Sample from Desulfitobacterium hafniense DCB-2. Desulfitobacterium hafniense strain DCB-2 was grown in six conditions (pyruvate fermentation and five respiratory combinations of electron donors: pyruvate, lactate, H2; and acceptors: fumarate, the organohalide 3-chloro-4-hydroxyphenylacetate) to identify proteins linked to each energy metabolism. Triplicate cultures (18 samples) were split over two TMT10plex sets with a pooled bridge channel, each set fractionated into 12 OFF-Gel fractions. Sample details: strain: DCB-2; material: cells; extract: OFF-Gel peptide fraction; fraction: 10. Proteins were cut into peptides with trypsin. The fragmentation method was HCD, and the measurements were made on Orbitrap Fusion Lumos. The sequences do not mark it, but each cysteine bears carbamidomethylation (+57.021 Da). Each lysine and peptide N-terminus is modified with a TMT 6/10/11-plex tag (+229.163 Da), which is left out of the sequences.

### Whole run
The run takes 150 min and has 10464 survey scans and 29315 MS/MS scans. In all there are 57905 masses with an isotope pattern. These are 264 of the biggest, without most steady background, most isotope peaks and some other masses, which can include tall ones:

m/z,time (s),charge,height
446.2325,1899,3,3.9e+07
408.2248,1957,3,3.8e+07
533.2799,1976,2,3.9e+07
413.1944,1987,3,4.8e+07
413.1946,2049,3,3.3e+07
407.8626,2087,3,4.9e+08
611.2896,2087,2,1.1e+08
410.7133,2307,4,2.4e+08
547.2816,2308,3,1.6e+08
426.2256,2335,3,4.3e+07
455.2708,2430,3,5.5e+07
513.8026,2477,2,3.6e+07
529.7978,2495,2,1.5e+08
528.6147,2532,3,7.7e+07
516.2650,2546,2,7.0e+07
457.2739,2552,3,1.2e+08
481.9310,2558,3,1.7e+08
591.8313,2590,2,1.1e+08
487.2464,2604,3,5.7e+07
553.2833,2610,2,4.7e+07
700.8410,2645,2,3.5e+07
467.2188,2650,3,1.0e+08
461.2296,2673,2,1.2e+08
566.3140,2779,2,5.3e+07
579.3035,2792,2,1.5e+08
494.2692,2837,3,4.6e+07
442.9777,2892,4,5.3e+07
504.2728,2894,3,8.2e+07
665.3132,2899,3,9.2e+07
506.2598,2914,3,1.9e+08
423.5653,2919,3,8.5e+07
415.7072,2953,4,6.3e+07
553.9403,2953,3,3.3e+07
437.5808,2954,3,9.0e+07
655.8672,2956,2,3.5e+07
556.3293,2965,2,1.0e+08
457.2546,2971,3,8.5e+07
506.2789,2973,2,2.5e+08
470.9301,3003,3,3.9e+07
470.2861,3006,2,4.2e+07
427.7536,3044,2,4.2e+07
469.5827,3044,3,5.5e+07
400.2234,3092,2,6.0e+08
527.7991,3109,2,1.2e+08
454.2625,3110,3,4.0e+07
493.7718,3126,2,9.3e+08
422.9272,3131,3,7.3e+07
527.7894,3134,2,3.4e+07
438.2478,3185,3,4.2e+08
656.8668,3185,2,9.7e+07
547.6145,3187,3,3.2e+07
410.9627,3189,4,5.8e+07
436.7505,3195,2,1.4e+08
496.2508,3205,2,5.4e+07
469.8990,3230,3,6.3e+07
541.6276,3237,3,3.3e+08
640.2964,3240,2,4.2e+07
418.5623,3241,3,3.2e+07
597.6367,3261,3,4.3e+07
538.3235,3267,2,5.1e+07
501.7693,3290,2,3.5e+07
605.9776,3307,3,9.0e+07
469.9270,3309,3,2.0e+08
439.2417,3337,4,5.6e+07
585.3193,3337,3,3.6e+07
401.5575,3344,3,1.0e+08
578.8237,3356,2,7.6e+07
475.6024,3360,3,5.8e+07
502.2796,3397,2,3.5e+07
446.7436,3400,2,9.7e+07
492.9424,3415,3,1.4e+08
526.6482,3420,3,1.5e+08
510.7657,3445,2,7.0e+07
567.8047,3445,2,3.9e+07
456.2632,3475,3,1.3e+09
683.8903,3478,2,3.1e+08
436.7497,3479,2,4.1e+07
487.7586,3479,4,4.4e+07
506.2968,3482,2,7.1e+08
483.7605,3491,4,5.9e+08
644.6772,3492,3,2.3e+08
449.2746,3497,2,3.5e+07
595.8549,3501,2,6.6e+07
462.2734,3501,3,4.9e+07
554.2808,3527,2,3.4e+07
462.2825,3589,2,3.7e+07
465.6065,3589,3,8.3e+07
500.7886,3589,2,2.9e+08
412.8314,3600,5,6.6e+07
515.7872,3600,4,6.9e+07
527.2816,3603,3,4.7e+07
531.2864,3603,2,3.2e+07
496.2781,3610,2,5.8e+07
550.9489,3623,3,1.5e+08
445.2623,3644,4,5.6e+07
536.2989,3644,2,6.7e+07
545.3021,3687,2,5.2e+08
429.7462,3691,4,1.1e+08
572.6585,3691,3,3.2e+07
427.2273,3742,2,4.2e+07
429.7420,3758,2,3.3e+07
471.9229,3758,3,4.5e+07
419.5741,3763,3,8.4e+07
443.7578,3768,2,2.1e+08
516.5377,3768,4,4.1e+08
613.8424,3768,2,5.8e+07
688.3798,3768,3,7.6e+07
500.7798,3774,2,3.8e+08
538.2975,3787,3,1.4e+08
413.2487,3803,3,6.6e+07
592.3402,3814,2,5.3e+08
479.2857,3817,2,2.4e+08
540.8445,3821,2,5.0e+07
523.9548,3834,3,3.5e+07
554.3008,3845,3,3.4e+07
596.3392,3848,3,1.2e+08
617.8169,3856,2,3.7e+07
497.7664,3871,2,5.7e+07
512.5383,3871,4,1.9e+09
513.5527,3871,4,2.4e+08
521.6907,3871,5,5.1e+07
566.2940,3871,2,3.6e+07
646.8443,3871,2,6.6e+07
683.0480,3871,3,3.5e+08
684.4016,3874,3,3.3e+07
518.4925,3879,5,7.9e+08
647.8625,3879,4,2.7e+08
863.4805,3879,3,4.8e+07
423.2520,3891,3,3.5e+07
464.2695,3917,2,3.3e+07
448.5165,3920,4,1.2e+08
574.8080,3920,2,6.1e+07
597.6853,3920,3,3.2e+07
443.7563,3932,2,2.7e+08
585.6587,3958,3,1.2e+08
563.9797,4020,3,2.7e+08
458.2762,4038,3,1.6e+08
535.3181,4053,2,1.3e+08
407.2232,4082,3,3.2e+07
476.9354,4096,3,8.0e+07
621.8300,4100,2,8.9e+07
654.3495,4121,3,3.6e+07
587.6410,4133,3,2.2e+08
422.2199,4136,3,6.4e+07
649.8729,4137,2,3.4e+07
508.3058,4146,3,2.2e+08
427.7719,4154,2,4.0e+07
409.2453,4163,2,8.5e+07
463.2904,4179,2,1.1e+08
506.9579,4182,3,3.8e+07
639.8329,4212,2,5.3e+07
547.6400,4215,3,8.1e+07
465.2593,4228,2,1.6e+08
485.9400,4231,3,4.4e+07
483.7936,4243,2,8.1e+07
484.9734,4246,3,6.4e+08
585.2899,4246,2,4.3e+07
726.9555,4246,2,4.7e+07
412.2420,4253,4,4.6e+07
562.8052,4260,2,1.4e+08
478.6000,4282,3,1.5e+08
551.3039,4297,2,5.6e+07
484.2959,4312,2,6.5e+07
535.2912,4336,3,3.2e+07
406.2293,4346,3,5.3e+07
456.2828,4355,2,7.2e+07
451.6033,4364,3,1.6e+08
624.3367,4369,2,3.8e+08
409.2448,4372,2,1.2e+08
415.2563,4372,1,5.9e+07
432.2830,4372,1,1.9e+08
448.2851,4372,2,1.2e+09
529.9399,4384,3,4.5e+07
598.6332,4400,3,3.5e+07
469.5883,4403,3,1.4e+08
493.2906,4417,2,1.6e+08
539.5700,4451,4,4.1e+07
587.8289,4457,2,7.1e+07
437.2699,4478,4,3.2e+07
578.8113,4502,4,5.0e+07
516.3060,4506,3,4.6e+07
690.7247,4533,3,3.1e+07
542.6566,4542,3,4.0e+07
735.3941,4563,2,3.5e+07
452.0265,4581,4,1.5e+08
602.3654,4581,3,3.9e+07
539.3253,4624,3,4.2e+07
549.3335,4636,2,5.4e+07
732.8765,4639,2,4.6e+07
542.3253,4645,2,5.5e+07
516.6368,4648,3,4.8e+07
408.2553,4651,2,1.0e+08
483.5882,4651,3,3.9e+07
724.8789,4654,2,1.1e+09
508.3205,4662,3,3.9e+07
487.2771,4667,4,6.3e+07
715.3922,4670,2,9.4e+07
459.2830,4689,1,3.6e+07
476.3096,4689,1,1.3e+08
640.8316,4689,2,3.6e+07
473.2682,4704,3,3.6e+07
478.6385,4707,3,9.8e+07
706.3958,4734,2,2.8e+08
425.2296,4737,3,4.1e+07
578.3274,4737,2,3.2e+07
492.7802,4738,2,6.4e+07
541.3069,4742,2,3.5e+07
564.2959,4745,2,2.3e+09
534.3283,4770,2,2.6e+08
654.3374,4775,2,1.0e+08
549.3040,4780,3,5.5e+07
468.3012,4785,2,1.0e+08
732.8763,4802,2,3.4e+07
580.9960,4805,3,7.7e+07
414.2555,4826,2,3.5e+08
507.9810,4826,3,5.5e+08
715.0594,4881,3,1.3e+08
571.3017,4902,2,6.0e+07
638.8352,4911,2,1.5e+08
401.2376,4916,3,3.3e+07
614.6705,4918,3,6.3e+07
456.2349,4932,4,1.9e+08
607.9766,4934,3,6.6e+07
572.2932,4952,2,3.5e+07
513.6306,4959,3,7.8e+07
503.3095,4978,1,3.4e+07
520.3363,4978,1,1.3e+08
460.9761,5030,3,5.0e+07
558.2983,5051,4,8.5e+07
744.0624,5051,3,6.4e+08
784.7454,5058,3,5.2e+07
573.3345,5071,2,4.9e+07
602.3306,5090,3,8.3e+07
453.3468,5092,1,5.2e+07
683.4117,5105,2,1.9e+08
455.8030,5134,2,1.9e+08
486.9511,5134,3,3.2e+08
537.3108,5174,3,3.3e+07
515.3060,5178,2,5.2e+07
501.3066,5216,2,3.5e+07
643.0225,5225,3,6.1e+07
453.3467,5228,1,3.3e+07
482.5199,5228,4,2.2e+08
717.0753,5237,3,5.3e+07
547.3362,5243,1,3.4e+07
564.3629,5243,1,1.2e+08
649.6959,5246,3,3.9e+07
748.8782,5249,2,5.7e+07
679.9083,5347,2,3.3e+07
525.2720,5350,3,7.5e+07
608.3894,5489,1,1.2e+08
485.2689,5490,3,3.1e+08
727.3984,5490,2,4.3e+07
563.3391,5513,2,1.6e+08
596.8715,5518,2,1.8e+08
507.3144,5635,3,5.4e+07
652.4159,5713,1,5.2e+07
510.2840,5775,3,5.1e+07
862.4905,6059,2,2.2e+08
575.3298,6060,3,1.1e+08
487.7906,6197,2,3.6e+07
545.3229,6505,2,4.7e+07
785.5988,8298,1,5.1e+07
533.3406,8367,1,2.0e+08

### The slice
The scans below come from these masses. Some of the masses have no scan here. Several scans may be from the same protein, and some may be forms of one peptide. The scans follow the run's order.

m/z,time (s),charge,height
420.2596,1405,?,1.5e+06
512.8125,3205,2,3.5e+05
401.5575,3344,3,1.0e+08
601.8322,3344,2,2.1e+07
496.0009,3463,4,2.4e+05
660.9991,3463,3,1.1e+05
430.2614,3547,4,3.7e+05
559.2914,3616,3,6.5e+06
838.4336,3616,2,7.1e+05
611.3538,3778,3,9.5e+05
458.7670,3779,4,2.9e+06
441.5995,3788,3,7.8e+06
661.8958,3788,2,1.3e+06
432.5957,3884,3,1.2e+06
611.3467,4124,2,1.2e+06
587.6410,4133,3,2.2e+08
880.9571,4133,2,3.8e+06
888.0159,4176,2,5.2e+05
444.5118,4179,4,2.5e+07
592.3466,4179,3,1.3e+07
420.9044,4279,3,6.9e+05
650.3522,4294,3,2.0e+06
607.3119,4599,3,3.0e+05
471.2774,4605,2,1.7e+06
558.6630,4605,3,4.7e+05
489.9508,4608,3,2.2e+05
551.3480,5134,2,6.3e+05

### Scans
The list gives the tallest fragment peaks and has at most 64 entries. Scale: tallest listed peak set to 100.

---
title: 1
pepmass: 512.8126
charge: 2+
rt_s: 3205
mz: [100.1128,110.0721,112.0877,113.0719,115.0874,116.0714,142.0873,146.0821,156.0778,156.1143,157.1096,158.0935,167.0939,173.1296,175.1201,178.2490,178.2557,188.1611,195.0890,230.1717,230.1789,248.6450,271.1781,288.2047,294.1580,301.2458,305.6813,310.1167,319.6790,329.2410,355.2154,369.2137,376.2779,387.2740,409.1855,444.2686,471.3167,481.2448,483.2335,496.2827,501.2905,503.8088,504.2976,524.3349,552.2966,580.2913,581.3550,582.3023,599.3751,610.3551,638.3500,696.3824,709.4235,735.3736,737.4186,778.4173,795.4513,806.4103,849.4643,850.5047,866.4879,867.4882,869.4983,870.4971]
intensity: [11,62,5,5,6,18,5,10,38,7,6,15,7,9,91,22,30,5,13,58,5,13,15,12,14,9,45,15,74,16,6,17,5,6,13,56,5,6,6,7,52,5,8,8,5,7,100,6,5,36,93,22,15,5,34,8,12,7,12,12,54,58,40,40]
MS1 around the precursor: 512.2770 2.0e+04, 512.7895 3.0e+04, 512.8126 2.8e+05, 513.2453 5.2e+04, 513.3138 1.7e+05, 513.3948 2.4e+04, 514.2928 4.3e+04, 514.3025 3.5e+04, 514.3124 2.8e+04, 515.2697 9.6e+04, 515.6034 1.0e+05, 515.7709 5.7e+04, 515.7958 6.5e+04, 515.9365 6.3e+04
Fragment matches: 581.36: y5 | 638.35: b4 | 175.12: y1 | 319.68: b4++ | 110.07: imm H | 230.17: whole tag | 444.27: b2 | 501.29: b3 | 610.36: a4 | 737.42: b5 | 696.38: y6 | 369.21: b5++ | 329.24: b1 | 158.09: y1-NH3 | 709.42: a5 | 271.18: y2-NH3 | 310.12: internal DGH | 294.16: internal GHV | 195.09: internal GH | 409.19: internal DGHV | 850.50: b6 | 288.20: y2 | 301.25: a1 | 524.33: y4 | 504.30: precursor-NH3++ | 167.09: internal GH-CO | 387.27: y3 | 157.11: y1-H2O | 503.81: precursor-H2O++ | 112.09: imm R-NH3
Possible sequences: {"VDGHVIR": "confident"}
From: Catalase (Dhaf_1646, B8FPG7)

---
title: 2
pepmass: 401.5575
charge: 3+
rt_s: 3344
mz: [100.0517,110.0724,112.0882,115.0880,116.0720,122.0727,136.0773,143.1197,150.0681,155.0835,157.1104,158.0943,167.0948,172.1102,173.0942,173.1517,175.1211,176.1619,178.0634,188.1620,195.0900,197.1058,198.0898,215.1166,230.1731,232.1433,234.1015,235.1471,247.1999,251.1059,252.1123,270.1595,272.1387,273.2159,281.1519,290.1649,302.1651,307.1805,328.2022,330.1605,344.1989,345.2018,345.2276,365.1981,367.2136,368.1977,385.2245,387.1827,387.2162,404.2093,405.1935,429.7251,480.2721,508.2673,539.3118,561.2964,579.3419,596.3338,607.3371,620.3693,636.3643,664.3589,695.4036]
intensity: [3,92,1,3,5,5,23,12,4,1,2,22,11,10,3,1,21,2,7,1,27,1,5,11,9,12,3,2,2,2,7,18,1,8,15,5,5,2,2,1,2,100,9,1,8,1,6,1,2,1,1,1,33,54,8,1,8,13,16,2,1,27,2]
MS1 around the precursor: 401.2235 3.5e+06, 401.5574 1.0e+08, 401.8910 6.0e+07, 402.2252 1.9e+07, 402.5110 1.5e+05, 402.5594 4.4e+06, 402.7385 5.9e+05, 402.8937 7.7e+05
Fragment matches: 345.20: b1 | 110.07: imm H | 508.27: b2 | 480.27: a2 | 664.36: b4 | 195.09: internal GH | 136.08: imm Y | 158.09: y1-NH3 | 175.12: y1 | 270.16: y5++ | 607.34: b3 | 596.33: y6 | 232.14: y2 | 215.12: y2-NH3 | 167.09: internal GH-CO | 345.23: y3 | 230.17: whole tag | 579.34: a3 | 539.31: y5 | 252.11: internal GHG | 385.22: y4-NH3 | 695.40: y7 | 157.11: y1-H2O | 328.20: y3-NH3 | 365.20: internal GHGI | 636.36: a4 | 112.09: imm R-NH3 | 429.73: b6++
Possible sequences: {"DYVGHGIGR": "confident"}
From: Methionine aminopeptidase (map, B8G1Y8)

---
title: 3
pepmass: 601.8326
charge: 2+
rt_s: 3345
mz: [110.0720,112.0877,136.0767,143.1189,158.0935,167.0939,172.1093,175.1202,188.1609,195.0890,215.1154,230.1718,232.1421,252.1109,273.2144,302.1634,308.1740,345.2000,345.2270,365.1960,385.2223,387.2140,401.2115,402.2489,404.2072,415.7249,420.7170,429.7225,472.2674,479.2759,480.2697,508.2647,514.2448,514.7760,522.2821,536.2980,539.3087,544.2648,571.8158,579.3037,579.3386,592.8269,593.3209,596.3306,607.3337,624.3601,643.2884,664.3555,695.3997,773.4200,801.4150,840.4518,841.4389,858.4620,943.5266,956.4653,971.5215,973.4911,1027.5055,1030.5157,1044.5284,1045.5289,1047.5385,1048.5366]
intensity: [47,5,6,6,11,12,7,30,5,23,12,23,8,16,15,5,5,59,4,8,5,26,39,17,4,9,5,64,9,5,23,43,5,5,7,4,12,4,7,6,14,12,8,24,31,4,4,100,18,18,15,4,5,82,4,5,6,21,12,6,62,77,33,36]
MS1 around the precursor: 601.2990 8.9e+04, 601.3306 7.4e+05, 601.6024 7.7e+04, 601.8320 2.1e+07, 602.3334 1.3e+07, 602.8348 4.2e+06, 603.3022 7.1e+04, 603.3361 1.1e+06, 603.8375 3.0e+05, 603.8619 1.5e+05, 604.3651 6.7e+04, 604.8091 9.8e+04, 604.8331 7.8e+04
Same neutral mass as scan 2, at another charge and at about the same time. The peaks in common include scan 2's b4, b6++, y1, y2, y3, y5, y6 and y7.
Fragment matches: 664.36: b4 | 858.46: y8 | 429.72: b6++ | 345.20: b1 | 110.07: imm H | 508.26: b2 | 401.21: b5++ | 607.33: b3 | 175.12: y1 | 596.33: y6 | 480.27: a2 | 195.09: internal GH | 230.17: whole tag | 773.42: a5 | 695.40: y7 | 402.25: y4 | 252.11: internal GHG | 801.42: b5 | 579.34: a3 | 539.31: y5 | 215.12: y2-NH3 | 167.09: internal GH-CO | 592.83: precursor-H2O++ | 158.09: y1-NH3 | 232.14: y2 | 365.20: internal GHGI | 593.32: precursor-NH3++ | 522.28: y5-NH3 | 136.08: imm Y | 579.30: y6-NH3 | 971.52: b7 | 385.22: y4-NH3 | 514.78: b8++ | 841.44: y8-NH3 | 308.17: internal HGI | 112.09: imm R-NH3 | 420.72: b6-H2O++ | 943.53: a7 | 345.23: y3
Possible sequences: {"DYVGHGIGR": "confident"}
From: Methionine aminopeptidase (map, B8G1Y8)

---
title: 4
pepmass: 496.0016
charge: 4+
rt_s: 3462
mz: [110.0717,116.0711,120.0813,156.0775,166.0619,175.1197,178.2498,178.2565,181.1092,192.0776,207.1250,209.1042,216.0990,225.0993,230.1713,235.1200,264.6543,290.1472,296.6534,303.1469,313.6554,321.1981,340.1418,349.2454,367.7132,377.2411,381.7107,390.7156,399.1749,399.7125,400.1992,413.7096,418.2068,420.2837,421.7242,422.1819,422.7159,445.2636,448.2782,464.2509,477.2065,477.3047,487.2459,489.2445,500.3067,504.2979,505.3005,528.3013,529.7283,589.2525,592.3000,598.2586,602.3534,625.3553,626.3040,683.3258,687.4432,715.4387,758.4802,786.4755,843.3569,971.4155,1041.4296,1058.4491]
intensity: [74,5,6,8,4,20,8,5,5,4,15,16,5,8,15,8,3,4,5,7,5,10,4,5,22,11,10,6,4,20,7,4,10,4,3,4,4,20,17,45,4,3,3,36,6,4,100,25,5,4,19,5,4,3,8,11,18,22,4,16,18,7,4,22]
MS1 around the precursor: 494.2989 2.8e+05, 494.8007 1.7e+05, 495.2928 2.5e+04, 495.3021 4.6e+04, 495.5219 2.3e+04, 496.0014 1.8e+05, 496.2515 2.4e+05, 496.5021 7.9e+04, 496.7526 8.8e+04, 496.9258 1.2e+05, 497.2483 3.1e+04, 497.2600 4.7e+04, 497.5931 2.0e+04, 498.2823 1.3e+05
Fragment matches: 505.30: b3 | 110.07: imm H | 489.24: y4 | 1058.45: y9 | 715.44: b5 | 175.12: y1 | 843.36: y7 | 687.44: a5 | 448.28: b2 | 786.48: b6 | 209.10: internal AH | 230.17: whole tag | 683.33: y6 | 377.24: b1 | 418.21: y3 | 225.10: internal HS | 626.30: y5 | 400.20: y3-H2O | 971.42: y8 | 120.08: imm F | 181.11: internal AH-CO | 349.25: a1 | 529.73: y9++ | 598.26: y10++ | 313.66: y5++ | 216.10: internal SQ | 758.48: a6 | 290.15: y2 | 422.18: y7++ | 589.25: y10-H2O++ | 602.35: b4 | 477.21: y8-H2O++ | 399.17: y10+++ | 420.28: a2 | 1041.43: y9-NH3 | 477.30: a3
Possible sequences: {"FAGPLAHSQCGHAQDR": "confident"}
From: Nitrate reductase (Dhaf_0550, B8FUX1)

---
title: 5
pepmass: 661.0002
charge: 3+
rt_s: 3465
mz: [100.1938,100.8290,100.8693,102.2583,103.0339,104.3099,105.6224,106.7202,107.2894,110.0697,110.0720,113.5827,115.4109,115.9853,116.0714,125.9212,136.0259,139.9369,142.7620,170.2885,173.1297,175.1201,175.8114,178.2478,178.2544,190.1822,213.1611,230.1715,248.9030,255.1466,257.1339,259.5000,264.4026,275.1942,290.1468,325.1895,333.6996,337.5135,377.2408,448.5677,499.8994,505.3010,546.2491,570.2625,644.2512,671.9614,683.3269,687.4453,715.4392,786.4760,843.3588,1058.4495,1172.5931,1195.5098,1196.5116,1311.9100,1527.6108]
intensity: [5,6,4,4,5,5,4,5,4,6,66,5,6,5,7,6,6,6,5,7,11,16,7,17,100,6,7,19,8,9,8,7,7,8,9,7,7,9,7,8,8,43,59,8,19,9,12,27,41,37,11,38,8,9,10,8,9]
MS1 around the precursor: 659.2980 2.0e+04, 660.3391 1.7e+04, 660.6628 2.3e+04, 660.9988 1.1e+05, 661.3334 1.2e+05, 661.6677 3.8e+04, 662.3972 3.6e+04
Same neutral mass as scan 4, at another charge and at about the same time. Recurring here: that scan's b3, b5, b6, y1, y2, y6, y7 and y9.
Fragment matches: 110.07: imm H | 505.30: b3 | 715.44: b5 | 1058.45: y9 | 786.48: b6 | 687.45: a5 | 230.17: whole tag | 175.12: y1 | 683.33: y6 | 843.36: y7 | 1196.51: y10 iso1 | 290.15: y2 | 1195.51: y10 | 377.24: b1
Possible sequences: {"FAGPLAHSQCGHAQDR": "confident"}
From: Nitrate reductase (Dhaf_0550, B8FUX1)

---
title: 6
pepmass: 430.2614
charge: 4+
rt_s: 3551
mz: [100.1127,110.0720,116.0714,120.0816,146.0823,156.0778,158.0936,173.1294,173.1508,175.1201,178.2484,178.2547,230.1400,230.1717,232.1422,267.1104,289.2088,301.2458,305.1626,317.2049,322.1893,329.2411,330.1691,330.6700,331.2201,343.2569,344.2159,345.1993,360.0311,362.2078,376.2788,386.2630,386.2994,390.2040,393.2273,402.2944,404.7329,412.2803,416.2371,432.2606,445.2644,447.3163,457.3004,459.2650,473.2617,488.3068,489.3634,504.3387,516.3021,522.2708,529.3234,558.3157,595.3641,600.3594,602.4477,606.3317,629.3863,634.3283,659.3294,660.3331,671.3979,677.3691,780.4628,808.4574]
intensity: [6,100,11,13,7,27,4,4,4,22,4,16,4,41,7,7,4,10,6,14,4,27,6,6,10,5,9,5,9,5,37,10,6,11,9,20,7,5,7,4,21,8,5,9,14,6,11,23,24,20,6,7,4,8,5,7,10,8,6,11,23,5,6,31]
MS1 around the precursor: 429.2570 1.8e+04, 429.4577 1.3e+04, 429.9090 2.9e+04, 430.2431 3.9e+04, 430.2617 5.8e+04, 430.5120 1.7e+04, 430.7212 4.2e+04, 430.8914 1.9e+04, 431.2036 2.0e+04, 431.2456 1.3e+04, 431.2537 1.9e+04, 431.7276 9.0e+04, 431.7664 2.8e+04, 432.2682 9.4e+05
Fragment matches: 110.07: imm H | 230.17: whole tag | 376.28: y1 | 808.46: b6 | 504.34: y3 | 671.40: b5 | 473.26: b7++ | 393.23: internal LAAH | 600.36: b4 | 447.32: y2 | 416.24: b2 | 558.32: b9++ | 404.73: b6++ | 780.46: a6 | 529.32: b3 | 595.36: y10++
Possible sequences: {"GELAAHHVAVGAK": "confident"}
From: FAD dependent oxidoreductase (Dhaf_1027, B8FZL3)

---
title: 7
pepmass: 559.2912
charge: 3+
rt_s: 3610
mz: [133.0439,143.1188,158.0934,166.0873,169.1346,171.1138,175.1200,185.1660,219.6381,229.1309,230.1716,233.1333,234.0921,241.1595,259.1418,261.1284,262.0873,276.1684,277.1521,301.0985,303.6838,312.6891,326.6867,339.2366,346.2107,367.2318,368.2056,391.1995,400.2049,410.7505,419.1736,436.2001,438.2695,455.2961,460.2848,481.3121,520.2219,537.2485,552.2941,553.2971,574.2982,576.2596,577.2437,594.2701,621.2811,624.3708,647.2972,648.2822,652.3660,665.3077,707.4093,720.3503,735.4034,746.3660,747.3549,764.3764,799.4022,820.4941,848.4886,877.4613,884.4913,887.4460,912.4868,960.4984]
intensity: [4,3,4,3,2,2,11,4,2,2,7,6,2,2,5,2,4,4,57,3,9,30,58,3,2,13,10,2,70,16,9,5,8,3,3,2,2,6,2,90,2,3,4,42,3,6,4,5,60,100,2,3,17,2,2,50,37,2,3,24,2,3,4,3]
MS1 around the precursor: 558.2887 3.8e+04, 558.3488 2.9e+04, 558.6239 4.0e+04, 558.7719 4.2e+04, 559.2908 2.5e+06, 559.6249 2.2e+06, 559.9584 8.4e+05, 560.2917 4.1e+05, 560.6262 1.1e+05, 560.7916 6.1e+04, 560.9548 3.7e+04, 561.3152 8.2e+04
Fragment matches: 665.31: y6 | 553.30: b3 | 400.20: b5++ | 652.37: b4 | 326.69: b4++ | 277.15: b3++ | 764.38: y7 | 594.27: y5 | 799.40: b5 | 877.46: y8 | 735.40: b5-CH4SO | 367.23: b1 | 175.12: y1 | 419.17: y3-NH3 | 438.27: b2 | 230.17: whole tag | 233.13: internal M[Oxidation]I-CO | 624.37: a4 | 537.25: y4 | 259.14: y2-NH3 | 648.28: y6-NH3 | 436.20: y3 | 158.09: y1-NH3 | 912.49: b6 | 276.17: y2 | 647.30: y6-H2O | 262.09: internal TC | 577.24: y5-NH3 | 133.04: imm C(cam) | 960.50: y9-CH4SO | 339.24: a1 | 143.12: internal VA-CO | 576.26: y5-H2O | 848.49: b6-CH4SO | 219.64: b2++ | 520.22: y4-NH3 | 884.49: a6 | 234.09: internal TC-CO | 746.37: y7-H2O | 391.20: b5-H2O++ | 261.13: internal M[Oxidation]I | 171.11: internal VA | 747.35: y7-NH3
Possible sequences: {"HADVM[Oxidation]IVAGTCTR": "confident"}
From: NADH-quinone oxidoreductase subunit B (nuoB, B8FRK6)

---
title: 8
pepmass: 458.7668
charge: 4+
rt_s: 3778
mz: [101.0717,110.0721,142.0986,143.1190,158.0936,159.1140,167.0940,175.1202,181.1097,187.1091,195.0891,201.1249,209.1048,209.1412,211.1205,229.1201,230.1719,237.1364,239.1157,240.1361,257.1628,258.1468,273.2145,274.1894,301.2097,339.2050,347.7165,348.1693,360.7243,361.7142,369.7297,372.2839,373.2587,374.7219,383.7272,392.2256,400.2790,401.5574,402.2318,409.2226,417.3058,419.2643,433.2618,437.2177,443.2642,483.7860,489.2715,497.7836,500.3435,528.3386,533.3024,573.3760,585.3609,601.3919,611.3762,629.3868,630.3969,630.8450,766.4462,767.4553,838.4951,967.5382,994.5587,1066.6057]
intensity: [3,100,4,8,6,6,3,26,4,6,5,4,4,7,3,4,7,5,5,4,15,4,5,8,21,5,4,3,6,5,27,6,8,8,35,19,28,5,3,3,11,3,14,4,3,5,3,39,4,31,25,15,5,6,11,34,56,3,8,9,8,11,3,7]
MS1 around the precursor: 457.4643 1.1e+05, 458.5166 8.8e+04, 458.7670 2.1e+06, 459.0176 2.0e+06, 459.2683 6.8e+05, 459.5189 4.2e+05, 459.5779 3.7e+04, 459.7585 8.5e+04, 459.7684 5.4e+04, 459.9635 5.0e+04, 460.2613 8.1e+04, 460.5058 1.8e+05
Fragment matches: 110.07: imm H | 630.40: y6 | 497.78: b7++ | 383.73: b5++ | 629.39: b4 | 528.34: b3 | 400.28: b2 | 175.12: y1 | 533.30: b8++ | 301.21: b1 | 573.38: y5 | 257.16: y2-NH3 | 433.26: b6++ | 611.38: b4-H2O | 967.54: y9 | 767.46: y7 | 374.72: b5-H2O++ | 373.26: y3 | 274.19: y2 | 766.45: b5 | 838.50: y8 | 209.14: internal HV-CO | 230.17: whole tag | 1066.61: y10 | 159.11: internal SV-CO | 372.28: a2 | 601.39: a4 | 158.09: y1-NH3 | 187.11: internal SV | 401.56: b9+++ | 195.09: internal HG | 237.14: internal HV | 239.12: internal TH | 273.21: a1 | 500.34: a3 | 181.11: internal AH-CO | 209.10: internal AH | 258.15: internal GLS | 201.12: internal LS | 229.12: internal VE | 240.14: internal GLS-H2O | 437.22: internal HVEA | 101.07: imm Q | 994.56: b7 | 489.27: b7-NH3++ | 167.09: internal HG-CO | 211.12: internal TH-CO | 443.26: y4-NH3
Possible sequences: {"AVQTHVEAHGLSVVR": "confident"}
From: Methionine aminopeptidase (map, B8G1Y8)

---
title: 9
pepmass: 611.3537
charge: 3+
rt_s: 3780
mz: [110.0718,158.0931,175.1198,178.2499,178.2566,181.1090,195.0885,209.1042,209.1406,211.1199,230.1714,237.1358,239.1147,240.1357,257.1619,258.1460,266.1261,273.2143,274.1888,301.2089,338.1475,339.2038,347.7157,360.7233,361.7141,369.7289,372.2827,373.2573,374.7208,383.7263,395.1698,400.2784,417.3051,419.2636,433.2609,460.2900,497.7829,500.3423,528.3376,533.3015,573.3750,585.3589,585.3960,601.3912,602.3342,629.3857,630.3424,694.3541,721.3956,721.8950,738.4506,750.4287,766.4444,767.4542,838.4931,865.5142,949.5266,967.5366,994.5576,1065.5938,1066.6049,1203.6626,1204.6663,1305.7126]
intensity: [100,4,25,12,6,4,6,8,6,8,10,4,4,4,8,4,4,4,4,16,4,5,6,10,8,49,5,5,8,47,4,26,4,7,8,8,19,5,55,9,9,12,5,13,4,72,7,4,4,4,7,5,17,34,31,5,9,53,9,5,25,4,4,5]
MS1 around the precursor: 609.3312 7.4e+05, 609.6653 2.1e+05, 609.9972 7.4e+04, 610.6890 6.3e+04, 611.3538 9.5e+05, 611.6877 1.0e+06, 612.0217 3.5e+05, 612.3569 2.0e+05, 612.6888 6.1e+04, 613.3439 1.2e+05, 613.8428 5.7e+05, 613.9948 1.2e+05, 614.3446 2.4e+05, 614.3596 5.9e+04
The same neutral mass as scan 8, in a different charge state and at about the same time. Shared peaks include scan 8's y1, y2, y3, y5, y7, y8, y9 and y10.
Fragment matches: 110.07: imm H | 629.39: b4 | 528.34: b3 | 967.54: y9 | 383.73: b5++ | 767.45: y7 | 838.49: y8 | 400.28: b2 | 175.12: y1 | 1066.60: y10 | 497.78: b7++ | 766.44: b5 | 301.21: b1 | 601.39: a4 | 230.17: whole tag | 994.56: b7 | 573.38: y5 | 949.53: y9-H2O | 533.30: b8++ | 257.16: y2-NH3 | 211.12: internal TH-CO | 433.26: b6++ | 460.29: y4 | 374.72: b5-H2O++ | 209.10: internal AH | 630.34: b10++ | 738.45: a5 | 209.14: internal HV-CO | 195.09: internal HG | 500.34: a3 | 1065.59: b8 | 372.28: a2 | 373.26: y3 | 865.51: b6 | 750.43: y7-NH3 | 721.90: b12-H2O++ iso1 | 721.40: b12-H2O++ | 602.33: y11++ | 274.19: y2 | 158.09: y1-NH3 | 1204.67: y11 iso1 | 237.14: internal HV | 258.15: internal GLS | 273.21: a1 | 266.13: internal AHG | 181.11: internal AH-CO | 1203.66: y11 | 395.17: internal EAHG | 239.11: internal TH | 338.15: internal EAH | 240.14: internal GLS-H2O
Possible sequences: {"AVQTHVEAHGLSVVR": "confident"}
From: Methionine aminopeptidase (map, B8G1Y8)

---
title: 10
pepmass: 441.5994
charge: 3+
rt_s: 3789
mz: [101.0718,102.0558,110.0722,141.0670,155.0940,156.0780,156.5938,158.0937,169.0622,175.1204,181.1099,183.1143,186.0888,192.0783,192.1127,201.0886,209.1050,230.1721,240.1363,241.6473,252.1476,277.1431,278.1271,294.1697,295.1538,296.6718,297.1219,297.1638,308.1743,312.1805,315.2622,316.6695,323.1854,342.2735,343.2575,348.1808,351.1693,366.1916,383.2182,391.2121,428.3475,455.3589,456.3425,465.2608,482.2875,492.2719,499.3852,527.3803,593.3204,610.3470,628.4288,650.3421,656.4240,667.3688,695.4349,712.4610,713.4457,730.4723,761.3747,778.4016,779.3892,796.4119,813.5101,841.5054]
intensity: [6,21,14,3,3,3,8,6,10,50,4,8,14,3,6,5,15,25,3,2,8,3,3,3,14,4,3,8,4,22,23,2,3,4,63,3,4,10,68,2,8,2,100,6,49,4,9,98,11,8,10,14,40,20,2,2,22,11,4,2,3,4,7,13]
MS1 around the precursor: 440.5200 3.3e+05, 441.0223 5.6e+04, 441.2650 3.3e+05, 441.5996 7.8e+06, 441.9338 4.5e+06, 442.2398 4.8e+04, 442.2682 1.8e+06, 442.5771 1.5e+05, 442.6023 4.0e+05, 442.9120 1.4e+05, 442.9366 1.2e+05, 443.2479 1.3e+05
Fragment matches: 456.34: b2 | 527.38: b3 | 383.22: y3 | 343.26: b1 | 175.12: y1 | 482.29: y4 | 656.42: b4 | 230.17: whole tag | 315.26: a1 | 312.18: y2 | 713.45: b5 | 102.06: imm E | 667.37: y6 | 209.11: internal AH | 650.34: y6-NH3 | 110.07: imm H | 295.15: y2-NH3 | 186.09: internal GQ | 841.51: b6 | 593.32: y5-NH3 | 366.19: y3-NH3 | 628.43: a4 | 499.39: a3 | 610.35: y5 | 297.16: y5-NH3++ | 428.35: a2 | 156.59: y2++ | 813.51: a6 | 192.11: y3++ | 158.09: y1-NH3 | 101.07: imm Q | 465.26: y4-NH3 | 201.09: internal AE | 796.41: y7 | 308.17: internal VAH | 181.11: internal AH-CO | 779.39: y7-NH3 | 294.17: y2-H2O | 241.65: y4++ | 778.40: y7-H2O | 695.43: b5-H2O
Possible sequences: {"ILAEGQVAHR": "confident"}
From: t-SNARE coiled-coil homology domain-containing protein (Dhaf_4211, B8FTX6)

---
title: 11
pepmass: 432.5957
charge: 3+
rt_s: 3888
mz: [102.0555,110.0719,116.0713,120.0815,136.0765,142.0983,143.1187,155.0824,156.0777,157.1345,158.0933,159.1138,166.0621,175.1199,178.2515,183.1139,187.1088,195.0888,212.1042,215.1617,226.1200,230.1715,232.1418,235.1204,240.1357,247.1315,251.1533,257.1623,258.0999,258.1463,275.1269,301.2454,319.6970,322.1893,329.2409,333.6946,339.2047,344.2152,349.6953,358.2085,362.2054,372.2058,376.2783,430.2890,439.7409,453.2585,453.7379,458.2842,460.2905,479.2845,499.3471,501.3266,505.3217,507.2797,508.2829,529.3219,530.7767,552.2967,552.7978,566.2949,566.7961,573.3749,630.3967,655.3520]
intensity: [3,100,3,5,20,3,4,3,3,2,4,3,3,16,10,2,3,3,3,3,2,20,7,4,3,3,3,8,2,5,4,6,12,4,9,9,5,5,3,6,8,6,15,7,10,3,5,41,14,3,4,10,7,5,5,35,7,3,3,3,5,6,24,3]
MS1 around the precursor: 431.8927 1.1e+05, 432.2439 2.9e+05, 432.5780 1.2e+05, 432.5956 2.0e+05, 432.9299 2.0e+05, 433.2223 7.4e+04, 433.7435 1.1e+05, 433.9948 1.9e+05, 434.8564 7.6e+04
Relative to scan 8, the neutral mass is about 536.27 Da lighter. The peaks in common include that scan's y1, y5 and y6. Moved by the same mass: that scan's b7 to 458.28 (b2 here).
Fragment matches: 110.07: imm H | 458.28: b2 | 529.32: b3 | 630.40: y6 | 230.17: whole tag | 175.12: y1 | 460.29: y4 | 501.33: a3 | 333.69: b4++ | 329.24: b1 | 257.16: y2-NH3 | 362.21: b5++ | 430.29: a2 | 301.25: a1 | 573.37: y5 | 258.15: internal GLS | 158.09: y1-NH3 | 240.14: internal GLS-H2O | 187.11: internal SV | 453.26: b7-H2O++ | 159.11: internal SV-CO | 195.09: internal HG | 102.06: imm E
Possible sequences: {"VEAHGLSVVR": "confident"}
From: Methionine aminopeptidase (map, B8G1Y8)

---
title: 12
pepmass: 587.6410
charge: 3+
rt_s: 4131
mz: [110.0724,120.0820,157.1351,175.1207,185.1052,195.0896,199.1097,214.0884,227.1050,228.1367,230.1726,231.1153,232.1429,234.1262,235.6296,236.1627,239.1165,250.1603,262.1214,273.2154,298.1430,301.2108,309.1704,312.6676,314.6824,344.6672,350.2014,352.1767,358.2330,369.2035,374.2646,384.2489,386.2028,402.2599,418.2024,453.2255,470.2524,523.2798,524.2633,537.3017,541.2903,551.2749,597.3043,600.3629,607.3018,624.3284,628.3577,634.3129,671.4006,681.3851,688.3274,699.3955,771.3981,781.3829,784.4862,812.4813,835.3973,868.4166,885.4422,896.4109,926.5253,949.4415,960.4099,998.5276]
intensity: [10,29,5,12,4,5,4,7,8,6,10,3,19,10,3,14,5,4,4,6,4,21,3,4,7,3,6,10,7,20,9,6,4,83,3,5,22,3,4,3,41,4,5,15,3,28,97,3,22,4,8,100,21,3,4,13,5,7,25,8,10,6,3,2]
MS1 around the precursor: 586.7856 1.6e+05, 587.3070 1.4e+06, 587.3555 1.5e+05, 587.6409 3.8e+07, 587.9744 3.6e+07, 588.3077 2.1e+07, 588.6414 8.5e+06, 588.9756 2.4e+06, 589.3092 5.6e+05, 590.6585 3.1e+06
Fragment matches: 699.40: b5 | 628.36: b4 | 402.26: b2 | 541.29: y5 | 120.08: imm F | 624.33: y6-CH4SO | 885.44: y8-CH4SO | 470.25: y4 | 671.40: a5 | 771.40: y7-CH4SO | 301.21: b1 | 369.20: y3 | 232.14: y2 | 600.36: a4 | 812.48: b6 | 175.12: y1 | 230.17: whole tag | 926.53: b7 | 110.07: imm H | 352.18: y3-NH3 | 234.13: internal NF-CO | 374.26: a2 | 688.33: y6 | 227.11: internal PE | 228.14: internal IN | 273.22: a1 | 384.25: b2-H2O | 949.44: y8 | 453.23: y4-NH3 | 195.09: internal HG | 239.12: internal TH | 835.40: y7 | 681.39: b5-H2O | 298.14: internal PEA | 185.11: y3++ | 312.67: y6-CH4SO++ | 784.49: a6 | 524.26: y5-NH3 | 386.20: y7-CH4SO++ | 199.11: internal TP | 262.12: internal NF | 418.20: y7++ | 523.28: y5-H2O | 344.67: y6++ | 235.63: y4++ | 998.53: y9-CH4SO
Possible sequences: {"ATPEAINFM[Oxidation]ATHGR": "confident"}
From: Riboflavin biosynthesis protein RibBA (ribBA, B8FXB5)

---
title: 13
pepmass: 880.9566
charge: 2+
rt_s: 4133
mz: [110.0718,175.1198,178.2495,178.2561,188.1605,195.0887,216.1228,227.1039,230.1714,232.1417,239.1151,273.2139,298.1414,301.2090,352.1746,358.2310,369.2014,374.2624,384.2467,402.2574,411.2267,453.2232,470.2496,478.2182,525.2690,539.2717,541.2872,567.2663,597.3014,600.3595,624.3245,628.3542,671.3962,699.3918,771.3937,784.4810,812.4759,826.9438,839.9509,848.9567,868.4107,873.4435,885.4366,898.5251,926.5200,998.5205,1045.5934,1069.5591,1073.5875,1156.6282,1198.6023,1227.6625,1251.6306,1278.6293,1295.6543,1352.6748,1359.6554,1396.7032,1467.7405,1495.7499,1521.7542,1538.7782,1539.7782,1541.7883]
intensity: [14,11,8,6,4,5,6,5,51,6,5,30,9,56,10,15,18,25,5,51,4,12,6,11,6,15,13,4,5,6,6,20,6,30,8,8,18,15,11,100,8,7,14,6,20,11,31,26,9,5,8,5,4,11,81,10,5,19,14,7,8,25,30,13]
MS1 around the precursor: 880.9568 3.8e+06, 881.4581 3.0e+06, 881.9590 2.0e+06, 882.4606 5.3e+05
The same neutral mass as scan 12, at another charge and at about the same time. The peaks in common include that scan's b5, b6, b7, y1, y2, y3, y4 and y5.
Fragment matches: 848.96: precursor-CH4SO++ | 1295.65: y12-CH4SO | 301.21: b1 | 402.26: b2 | 230.17: whole tag | 1045.59: a8 | 699.39: b5 | 273.21: a1 | 1069.56: y10-CH4SO | 374.26: a2 | 628.35: b4 | 926.52: b7 | 1396.70: y13-CH4SO | 812.48: b6 | 369.20: y3 | 885.44: y8-CH4SO | 110.07: imm H | 541.29: y5 | 453.22: y4-NH3 | 998.52: y9-CH4SO | 175.12: y1 | 352.17: y3-NH3 | 1073.59: b8 | 298.14: internal PEA | 1198.60: y11-CH4SO | 771.39: y7-CH4SO | 784.48: a6 | 671.40: a5 | 232.14: y2 | 898.53: a7 | 525.27: internal PEAIN | 600.36: a4 | 624.32: y6-CH4SO | 470.25: y4 | 1227.66: b10-CH4SO | 1156.63: b9-CH4SO | 384.25: b2-H2O | 1359.66: y12 | 411.23: internal PEAI
Possible sequences: {"ATPEAINFM[Oxidation]ATHGR": "confident"}
From: Riboflavin biosynthesis protein RibBA (ribBA, B8FXB5)

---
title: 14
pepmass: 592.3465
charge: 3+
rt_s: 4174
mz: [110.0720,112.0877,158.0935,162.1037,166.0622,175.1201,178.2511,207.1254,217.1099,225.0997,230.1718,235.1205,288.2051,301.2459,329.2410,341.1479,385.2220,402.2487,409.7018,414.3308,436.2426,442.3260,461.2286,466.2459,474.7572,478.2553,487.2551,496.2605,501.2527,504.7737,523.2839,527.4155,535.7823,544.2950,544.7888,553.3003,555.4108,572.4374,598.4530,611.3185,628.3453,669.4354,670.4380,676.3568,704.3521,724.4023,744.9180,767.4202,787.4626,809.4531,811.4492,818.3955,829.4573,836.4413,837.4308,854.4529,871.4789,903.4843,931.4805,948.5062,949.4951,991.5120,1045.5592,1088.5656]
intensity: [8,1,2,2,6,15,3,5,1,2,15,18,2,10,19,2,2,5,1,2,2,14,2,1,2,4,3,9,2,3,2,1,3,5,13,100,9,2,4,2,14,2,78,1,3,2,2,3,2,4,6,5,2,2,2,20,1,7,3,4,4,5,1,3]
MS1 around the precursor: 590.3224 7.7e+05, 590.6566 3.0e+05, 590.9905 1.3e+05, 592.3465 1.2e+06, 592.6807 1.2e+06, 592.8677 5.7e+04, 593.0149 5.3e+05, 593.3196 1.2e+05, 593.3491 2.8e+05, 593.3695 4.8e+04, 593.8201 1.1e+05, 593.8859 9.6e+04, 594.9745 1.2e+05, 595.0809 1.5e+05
Fragment matches: 553.30: y9++ | 670.44: b4 | 854.45: y7-NH3 | 329.24: b1 | 235.12: internal PH | 230.17: whole tag | 175.12: y1 | 442.33: b2 | 628.35: y5 | 544.79: y9-NH3++ | 301.25: a1 | 496.26: y8-NH3++ | 555.41: b3 | 110.07: imm H | 207.13: internal PH-CO | 991.51: y8-NH3 | 544.30: y9-H2O++ | 402.25: y3 | 478.26: internal PHSR | 1088.57: y9-NH3 | 704.35: internal PHSRPE | 504.77: y8++ | 767.42: y6-NH3 | 158.09: y1-NH3 | 414.33: a2 | 436.24: y7++ | 611.32: y5-NH3 | 341.15: internal PEN | 288.21: y2 | 225.10: internal HS | 385.22: y3-NH3 | 112.09: imm R-NH3 | 527.42: a3 | 871.48: y7
Possible sequences: {"VLLDPHSRPENLR": "confident"}
From: Riboflavin biosynthesis protein RibBA (ribBA, B8FXB5)

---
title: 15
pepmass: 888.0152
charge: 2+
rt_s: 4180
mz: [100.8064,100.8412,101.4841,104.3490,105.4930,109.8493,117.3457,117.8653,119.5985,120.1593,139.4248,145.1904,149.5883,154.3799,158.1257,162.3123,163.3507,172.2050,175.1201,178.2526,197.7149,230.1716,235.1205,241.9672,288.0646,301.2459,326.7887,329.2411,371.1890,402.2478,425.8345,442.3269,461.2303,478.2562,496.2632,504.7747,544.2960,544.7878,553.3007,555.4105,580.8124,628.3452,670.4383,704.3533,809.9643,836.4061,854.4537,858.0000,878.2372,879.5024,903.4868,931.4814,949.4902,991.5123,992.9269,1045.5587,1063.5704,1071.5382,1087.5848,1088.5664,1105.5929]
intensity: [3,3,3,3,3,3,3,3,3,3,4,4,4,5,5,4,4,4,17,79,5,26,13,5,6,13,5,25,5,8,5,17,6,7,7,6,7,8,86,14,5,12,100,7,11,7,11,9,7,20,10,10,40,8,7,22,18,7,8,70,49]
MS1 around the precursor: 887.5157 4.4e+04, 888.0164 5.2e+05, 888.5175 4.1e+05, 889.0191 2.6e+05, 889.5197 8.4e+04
The same neutral mass as scan 14, at another charge and at about the same time. The peaks in common include that scan's b2, b3, b4, y1, y3, y5, y8++ and y9++.
Fragment matches: 670.44: b4 | 553.30: y9++ | 1088.57: y9-NH3 | 1105.59: y9 | 230.17: whole tag | 329.24: b1 | 879.50: precursor-NH3++ | 175.12: y1 | 442.33: b2 | 555.41: b3 | 301.25: a1 | 235.12: internal PH | 628.35: y5 | 854.45: y7-NH3 | 544.79: y9-NH3++ | 1087.58: y9-H2O | 402.25: y3 | 991.51: y8-NH3 | 544.30: y9-H2O++ | 478.26: internal PHSR | 704.35: internal PHSRPE | 496.26: y8-NH3++ | 504.77: y8++
Possible sequences: {"VLLDPHSRPENLR": "confident"}
From: Riboflavin biosynthesis protein RibBA (ribBA, B8FXB5)

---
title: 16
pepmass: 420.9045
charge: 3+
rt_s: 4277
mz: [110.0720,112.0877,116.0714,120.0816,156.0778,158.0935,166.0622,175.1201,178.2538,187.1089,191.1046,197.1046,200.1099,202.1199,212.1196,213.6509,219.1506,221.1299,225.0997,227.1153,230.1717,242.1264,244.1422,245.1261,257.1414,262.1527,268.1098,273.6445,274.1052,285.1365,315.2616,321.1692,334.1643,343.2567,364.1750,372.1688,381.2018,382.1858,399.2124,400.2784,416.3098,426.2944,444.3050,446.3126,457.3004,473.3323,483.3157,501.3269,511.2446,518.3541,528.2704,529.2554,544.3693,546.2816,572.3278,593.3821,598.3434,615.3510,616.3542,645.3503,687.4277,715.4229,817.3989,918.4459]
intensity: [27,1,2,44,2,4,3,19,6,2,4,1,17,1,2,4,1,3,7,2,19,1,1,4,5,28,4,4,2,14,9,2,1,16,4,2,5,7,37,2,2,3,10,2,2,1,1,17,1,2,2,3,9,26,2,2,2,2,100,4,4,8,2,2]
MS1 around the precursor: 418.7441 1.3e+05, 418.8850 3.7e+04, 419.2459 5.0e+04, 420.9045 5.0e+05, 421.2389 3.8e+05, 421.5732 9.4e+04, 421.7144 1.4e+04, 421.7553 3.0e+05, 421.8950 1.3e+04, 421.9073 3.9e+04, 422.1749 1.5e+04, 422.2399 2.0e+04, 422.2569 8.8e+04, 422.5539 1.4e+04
Fragment matches: 616.35: b4 | 120.08: imm F | 399.21: y3 | 262.15: y2 | 110.07: imm H | 546.28: y4 | 175.12: y1 | 230.17: whole tag | 200.11: y3++ | 501.33: b3 | 343.26: b1 | 285.14: internal FH | 444.31: b2 | 315.26: a1 | 715.42: b5 | 382.19: y3-NH3 | 225.10: internal HS | 257.14: internal FH-CO | 381.20: y3-H2O | 245.13: y2-NH3 | 158.09: y1-NH3 | 645.35: y5 | 687.43: a5 | 273.64: y4++ | 191.10: y3-H2O++ | 426.29: b2-H2O | 529.26: y4-NH3 | 918.45: y8 | 274.11: internal TGD | 416.31: a2 | 528.27: y4-H2O | 372.17: internal FHS | 598.34: b4-H2O | 817.40: y7 | 197.10: internal HS-CO | 112.09: imm R-NH3 | 244.14: y2-H2O | 473.33: a3 | 483.32: b3-H2O
Possible sequences: {"LTGDVFHSR": "confident"}
From: Riboflavin biosynthesis protein RibBA (ribBA, B8FXB5)

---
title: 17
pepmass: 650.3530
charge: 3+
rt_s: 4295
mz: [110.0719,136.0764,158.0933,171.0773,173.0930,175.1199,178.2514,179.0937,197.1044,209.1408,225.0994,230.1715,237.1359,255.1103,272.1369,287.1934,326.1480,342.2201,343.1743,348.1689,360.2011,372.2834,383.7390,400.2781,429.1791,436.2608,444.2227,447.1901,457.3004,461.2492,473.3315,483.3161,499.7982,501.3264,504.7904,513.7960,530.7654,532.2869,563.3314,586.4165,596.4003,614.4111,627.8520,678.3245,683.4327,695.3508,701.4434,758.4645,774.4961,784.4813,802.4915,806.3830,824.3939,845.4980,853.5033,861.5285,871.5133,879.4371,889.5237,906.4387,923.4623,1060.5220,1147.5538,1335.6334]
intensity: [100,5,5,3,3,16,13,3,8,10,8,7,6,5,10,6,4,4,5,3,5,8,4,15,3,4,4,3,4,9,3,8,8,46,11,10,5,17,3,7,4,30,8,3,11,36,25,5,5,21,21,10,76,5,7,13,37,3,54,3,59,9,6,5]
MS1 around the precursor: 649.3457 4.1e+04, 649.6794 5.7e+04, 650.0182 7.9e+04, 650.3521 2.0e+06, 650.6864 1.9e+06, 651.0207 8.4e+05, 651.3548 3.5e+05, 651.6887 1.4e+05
Fragment matches: 110.07: imm H | 824.39: y7 | 923.46: y8 | 889.52: b7 | 501.33: b3 | 871.51: b7-H2O | 695.35: y6 | 614.41: b4 | 701.44: b5 | 802.49: b6 | 784.48: b6-H2O | 532.29: y5 | 175.12: y1 | 400.28: b2 | 861.53: a7 | 504.79: b8-H2O++ | 683.43: b5-H2O | 272.14: y2-NH3 | 806.38: y7-H2O | 209.14: internal HV-CO | 513.80: b8++ | 1060.52: y9 | 461.25: y4 | 627.85: b10++ | 197.10: internal SH-CO | 483.32: b3-H2O | 372.28: a2 | 225.10: internal SH | 230.17: whole tag | 586.42: a4 | 287.19: b1 | 237.14: internal HV | 1147.55: y10 | 774.50: a6 | 360.20: y3 | 343.17: y3-NH3 | 1335.63: y12 | 530.77: y9++ | 158.09: y1-NH3 | 136.08: imm Y | 326.15: internal TSH | 444.22: y4-NH3 | 596.40: b4-H2O | 563.33: b9++ | 473.33: a3 | 678.32: y6-NH3 | 173.09: internal AT | 906.44: y8-NH3
Possible sequences: {"GITISTSHVEYATANR": "likely"}

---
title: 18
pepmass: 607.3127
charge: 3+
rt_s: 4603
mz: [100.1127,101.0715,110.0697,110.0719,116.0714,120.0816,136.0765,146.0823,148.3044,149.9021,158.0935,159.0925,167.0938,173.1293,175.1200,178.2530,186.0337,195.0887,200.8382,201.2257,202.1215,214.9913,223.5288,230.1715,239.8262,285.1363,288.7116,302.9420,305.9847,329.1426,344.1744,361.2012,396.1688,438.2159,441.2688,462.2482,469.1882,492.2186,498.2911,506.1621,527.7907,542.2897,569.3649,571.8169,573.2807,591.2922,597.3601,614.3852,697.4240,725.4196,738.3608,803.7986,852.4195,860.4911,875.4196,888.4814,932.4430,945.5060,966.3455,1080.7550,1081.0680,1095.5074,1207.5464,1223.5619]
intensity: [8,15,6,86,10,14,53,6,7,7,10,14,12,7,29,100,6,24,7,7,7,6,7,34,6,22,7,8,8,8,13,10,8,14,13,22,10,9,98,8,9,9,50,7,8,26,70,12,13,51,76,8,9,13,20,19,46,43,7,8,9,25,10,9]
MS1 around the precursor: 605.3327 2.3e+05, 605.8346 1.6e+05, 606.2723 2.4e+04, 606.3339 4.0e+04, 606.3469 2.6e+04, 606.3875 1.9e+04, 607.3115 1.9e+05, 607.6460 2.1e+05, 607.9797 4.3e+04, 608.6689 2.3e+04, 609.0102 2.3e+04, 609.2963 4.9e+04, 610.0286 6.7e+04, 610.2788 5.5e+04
Fragment matches: 498.29: b4 | 110.07: imm H | 738.36: y5 | 597.36: b5 | 136.08: imm Y | 725.42: b6 | 569.36: a5 | 932.44: y7 | 945.51: b8 | 230.17: whole tag | 175.12: y1 | 591.29: y4 | 1095.51: y8 | 195.09: internal GH | 462.25: y3 | 285.14: internal HF | 875.42: y6 | 888.48: b7 | 101.07: imm Q | 120.08: imm F | 159.09: imm W | 438.22: y6++ | 441.27: b3 | 344.17: y2-NH3 | 860.49: a7 | 697.42: a6 | 167.09: internal GH-CO | 158.09: y1-NH3 | 361.20: y2 | 1223.56: y9 | 573.28: y4-H2O
Possible sequences: {"PGGGVQYGHFETWR": "confident"}
From: Nitrate reductase (Dhaf_0550, B8FUX1)

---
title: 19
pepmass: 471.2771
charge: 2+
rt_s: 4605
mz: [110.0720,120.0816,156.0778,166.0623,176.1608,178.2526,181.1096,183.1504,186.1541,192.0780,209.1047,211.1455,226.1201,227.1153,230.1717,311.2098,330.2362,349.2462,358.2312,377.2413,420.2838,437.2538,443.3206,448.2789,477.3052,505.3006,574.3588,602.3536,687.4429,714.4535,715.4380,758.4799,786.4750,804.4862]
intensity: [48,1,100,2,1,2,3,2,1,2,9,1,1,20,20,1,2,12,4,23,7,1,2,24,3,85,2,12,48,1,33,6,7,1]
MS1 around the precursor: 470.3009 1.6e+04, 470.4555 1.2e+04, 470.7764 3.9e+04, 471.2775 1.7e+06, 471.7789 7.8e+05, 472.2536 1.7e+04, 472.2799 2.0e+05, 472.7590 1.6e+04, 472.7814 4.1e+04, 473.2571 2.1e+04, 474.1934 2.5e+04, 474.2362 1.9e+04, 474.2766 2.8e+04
Against scan 4, the neutral mass is about 1039.44 Da lighter. Recurring here: scan 4's b1, b2, b3, b4, b5 and b6.
Fragment matches: 156.08: y1 | 505.30: b3 | 687.44: a5 | 110.07: imm H | 715.44: b5 | 448.28: b2 | 377.24: b1 | 230.17: whole tag | 227.12: y2 | 602.35: b4 | 349.25: a1 | 209.10: y2-H2O | 786.48: b6 | 420.28: a2 | 758.48: a6 | 477.31: a3 | 574.36: a4 | 183.15: internal PL-CO | 211.15: internal PL | 120.08: imm F | 226.12: internal AGP | 437.25: y4
Possible sequences: {"FAGPLAH": "confident"}
From: Nitrate reductase (Dhaf_0550, B8FUX1)

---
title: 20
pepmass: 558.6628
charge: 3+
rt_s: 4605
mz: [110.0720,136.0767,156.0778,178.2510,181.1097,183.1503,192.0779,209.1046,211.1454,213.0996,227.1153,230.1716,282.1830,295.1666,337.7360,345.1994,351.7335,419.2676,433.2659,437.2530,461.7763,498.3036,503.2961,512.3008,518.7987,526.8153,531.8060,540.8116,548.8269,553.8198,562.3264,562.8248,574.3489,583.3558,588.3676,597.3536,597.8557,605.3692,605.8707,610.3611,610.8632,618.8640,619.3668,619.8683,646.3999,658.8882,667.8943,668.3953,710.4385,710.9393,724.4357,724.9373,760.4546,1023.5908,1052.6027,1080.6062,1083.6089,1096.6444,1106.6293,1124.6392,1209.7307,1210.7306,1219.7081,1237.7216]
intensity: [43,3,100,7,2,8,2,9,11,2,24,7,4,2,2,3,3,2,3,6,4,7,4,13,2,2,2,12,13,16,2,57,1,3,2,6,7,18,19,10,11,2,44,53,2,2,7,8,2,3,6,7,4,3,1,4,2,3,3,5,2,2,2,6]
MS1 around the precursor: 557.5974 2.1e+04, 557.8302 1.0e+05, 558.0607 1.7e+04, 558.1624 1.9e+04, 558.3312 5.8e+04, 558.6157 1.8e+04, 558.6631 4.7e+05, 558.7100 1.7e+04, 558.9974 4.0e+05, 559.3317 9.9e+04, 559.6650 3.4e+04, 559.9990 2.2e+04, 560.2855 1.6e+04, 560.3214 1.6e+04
Fragment matches: 156.08: y1 | 562.82: b6++ | 619.87: b7++ iso1 | 619.37: b7++ | 110.07: imm H | 227.12: y2 | 553.82: b6-H2O++ | 512.30: b5++ | 211.15: internal LP | 610.86: b7-H2O++ iso1 | 610.36: b7-H2O++ | 209.10: y2-H2O | 668.40: b8++ iso1 | 183.15: internal LP-CO | 724.94: b9++ iso1 | 667.89: b8++ | 230.17: whole tag | 724.44: b9++ | 1237.72: b7 | 437.25: y4 | 1124.64: b6 | 503.30: b5-H2O++ | 282.18: internal PLA | 461.78: b4++ | 345.20: b1 | 351.73: b2++ | 1023.59: b5 | 1106.63: b6-H2O | 433.27: b3++ | 1096.64: a6 | 136.08: imm Y | 1210.73: a7 iso1 | 1209.73: a7 | 1219.71: b7-H2O | 658.89: b8-H2O++
Possible sequences: {"DKYGTTLPLAH": "confident"}
From: Nitrate reductase (Dhaf_0550, B8FUX1)

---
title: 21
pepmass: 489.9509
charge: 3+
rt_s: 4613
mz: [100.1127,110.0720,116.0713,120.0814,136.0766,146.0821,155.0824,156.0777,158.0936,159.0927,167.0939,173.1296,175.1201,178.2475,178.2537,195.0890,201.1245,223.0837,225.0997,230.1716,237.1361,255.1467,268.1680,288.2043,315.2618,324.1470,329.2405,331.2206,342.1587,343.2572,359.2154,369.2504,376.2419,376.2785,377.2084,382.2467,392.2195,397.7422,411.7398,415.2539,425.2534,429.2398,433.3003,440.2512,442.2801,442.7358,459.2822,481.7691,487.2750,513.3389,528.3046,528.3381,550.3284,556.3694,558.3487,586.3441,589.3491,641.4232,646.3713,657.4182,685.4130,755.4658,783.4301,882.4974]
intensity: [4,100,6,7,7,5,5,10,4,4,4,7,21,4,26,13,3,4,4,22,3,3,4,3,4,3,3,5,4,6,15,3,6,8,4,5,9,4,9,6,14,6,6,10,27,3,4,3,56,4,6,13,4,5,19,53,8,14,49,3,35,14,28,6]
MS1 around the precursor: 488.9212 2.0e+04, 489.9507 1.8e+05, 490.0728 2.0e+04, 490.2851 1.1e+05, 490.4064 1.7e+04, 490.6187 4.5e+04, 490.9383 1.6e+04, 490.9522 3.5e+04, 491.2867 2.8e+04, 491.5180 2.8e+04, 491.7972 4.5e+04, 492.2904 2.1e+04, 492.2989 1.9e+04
Fragment matches: 110.07: imm H | 487.28: b2 | 586.34: b3 | 646.37: y6 | 685.41: b4 | 783.43: y7 | 442.28: y4 | 230.17: whole tag | 175.12: y1 | 558.35: a3 | 359.22: b1 | 425.25: y4-NH3 | 195.09: internal HG | 440.25: b6++ | 411.74: b5++ | 392.22: y7++ | 589.35: y5 | 120.08: imm F | 882.50: y8 | 155.08: internal PG | 331.22: a1 | 158.09: y1-NH3 | 459.28: a2 | 342.16: internal HGF | 167.09: internal HG-CO | 268.17: internal PGL | 657.42: a4 | 288.20: y2 | 237.14: internal VH
Possible sequences: {"EQVVHGFPGLR": "confident"}
From: Methionine aminopeptidase (map, B8G1Y8)

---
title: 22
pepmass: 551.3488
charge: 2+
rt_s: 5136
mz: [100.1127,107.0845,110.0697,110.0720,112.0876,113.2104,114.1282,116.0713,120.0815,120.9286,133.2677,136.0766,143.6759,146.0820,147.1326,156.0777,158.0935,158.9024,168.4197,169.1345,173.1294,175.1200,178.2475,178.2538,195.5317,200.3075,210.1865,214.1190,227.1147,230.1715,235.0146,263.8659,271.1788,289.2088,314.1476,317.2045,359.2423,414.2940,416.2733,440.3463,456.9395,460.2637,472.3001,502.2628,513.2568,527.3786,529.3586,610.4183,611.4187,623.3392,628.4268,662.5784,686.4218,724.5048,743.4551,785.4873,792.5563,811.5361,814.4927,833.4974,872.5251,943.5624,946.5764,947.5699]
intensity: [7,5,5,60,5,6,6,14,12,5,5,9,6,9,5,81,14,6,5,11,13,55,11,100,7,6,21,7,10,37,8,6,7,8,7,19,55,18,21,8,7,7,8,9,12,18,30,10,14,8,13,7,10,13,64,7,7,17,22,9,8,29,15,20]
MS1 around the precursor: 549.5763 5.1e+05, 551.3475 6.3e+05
Fragment matches: 743.46: b5 | 359.24: y3 | 175.12: y1 | 230.17: whole tag | 529.36: b3 | 814.49: b6 | 416.27: b2 | 317.20: b1 | 158.09: y1-NH3 | 628.43: b4 | 686.42: y6 | 610.42: b4-H2O | 289.21: a1 | 785.49: y7 | 271.18: y2-NH3 | 112.09: imm R-NH3
Possible sequences: {"SVIVN[Deamidated]ALR": "confident"}
From: Global transcriptional regulator CodY (codY, B8FRG7)

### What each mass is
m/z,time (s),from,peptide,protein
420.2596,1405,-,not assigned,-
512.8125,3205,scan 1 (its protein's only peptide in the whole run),VDGHVIR,Catalase (B8FPG7) (rests on one peptide)
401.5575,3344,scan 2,DYVGHGIGR,map
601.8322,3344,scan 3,DYVGHGIGR,map
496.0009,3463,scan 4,FAGPLAHSQCGHAQDR,Nitrate reductase (B8FUX1)
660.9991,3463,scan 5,FAGPLAHSQCGHAQDR,Nitrate reductase (B8FUX1)
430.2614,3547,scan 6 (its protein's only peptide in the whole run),GELAAHHVAVGAK,FAD dependent oxidoreductase (B8FZL3) (rests on one peptide)
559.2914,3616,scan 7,HADVM[Oxidation]IVAGTCTR,nuoB
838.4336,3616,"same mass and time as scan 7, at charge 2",HADVM[Oxidation]IVAGTCTR,nuoB
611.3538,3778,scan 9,AVQTHVEAHGLSVVR,map
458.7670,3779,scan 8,AVQTHVEAHGLSVVR,map
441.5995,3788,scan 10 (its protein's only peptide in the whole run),ILAEGQVAHR,t-SNARE coiled-coil homology domain-containing protein (B8FTX6) (rests on one peptide)
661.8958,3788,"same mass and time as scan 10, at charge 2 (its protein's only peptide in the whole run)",ILAEGQVAHR,t-SNARE coiled-coil homology domain-containing protein (B8FTX6) (rests on one peptide)
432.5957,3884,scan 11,VEAHGLSVVR,map
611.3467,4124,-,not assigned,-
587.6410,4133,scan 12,ATPEAINFM[Oxidation]ATHGR,ribBA
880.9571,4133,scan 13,ATPEAINFM[Oxidation]ATHGR,ribBA
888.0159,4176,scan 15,VLLDPHSRPENLR,ribBA
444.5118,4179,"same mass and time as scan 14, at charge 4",VLLDPHSRPENLR,ribBA
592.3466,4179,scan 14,VLLDPHSRPENLR,ribBA
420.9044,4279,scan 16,LTGDVFHSR,ribBA
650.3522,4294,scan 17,GITISTSHVEYATANR (uncertain),-
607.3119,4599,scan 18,PGGGVQYGHFETWR,Nitrate reductase (B8FUX1)
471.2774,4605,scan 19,FAGPLAH,Nitrate reductase (B8FUX1)
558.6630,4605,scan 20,DKYGTTLPLAH,Nitrate reductase (B8FUX1)
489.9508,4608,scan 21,EQVVHGFPGLR,map
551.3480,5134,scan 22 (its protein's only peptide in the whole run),SVIVN[Deamidated]ALR,codY (rests on one peptide)

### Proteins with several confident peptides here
- Scans 2, 3, 8, 9, 11 and 21: 4 peptides of Methionine aminopeptidase (map, B8G1Y8). These scans cover residues 73-83 and 149-172 of its 248 residues.
- Scans 4, 5, 18, 19 and 20: 4 peptides of Nitrate reductase (Dhaf_0550, B8FUX1). These scans cover residues 96-106 and 322-351 of its 680 residues.
- Scans 12, 13, 14, 15 and 16: 3 peptides of Riboflavin biosynthesis protein RibBA (ribBA, B8FXB5). These scans cover residues 42-55, 111-123 and 259-267 of its 402 residues.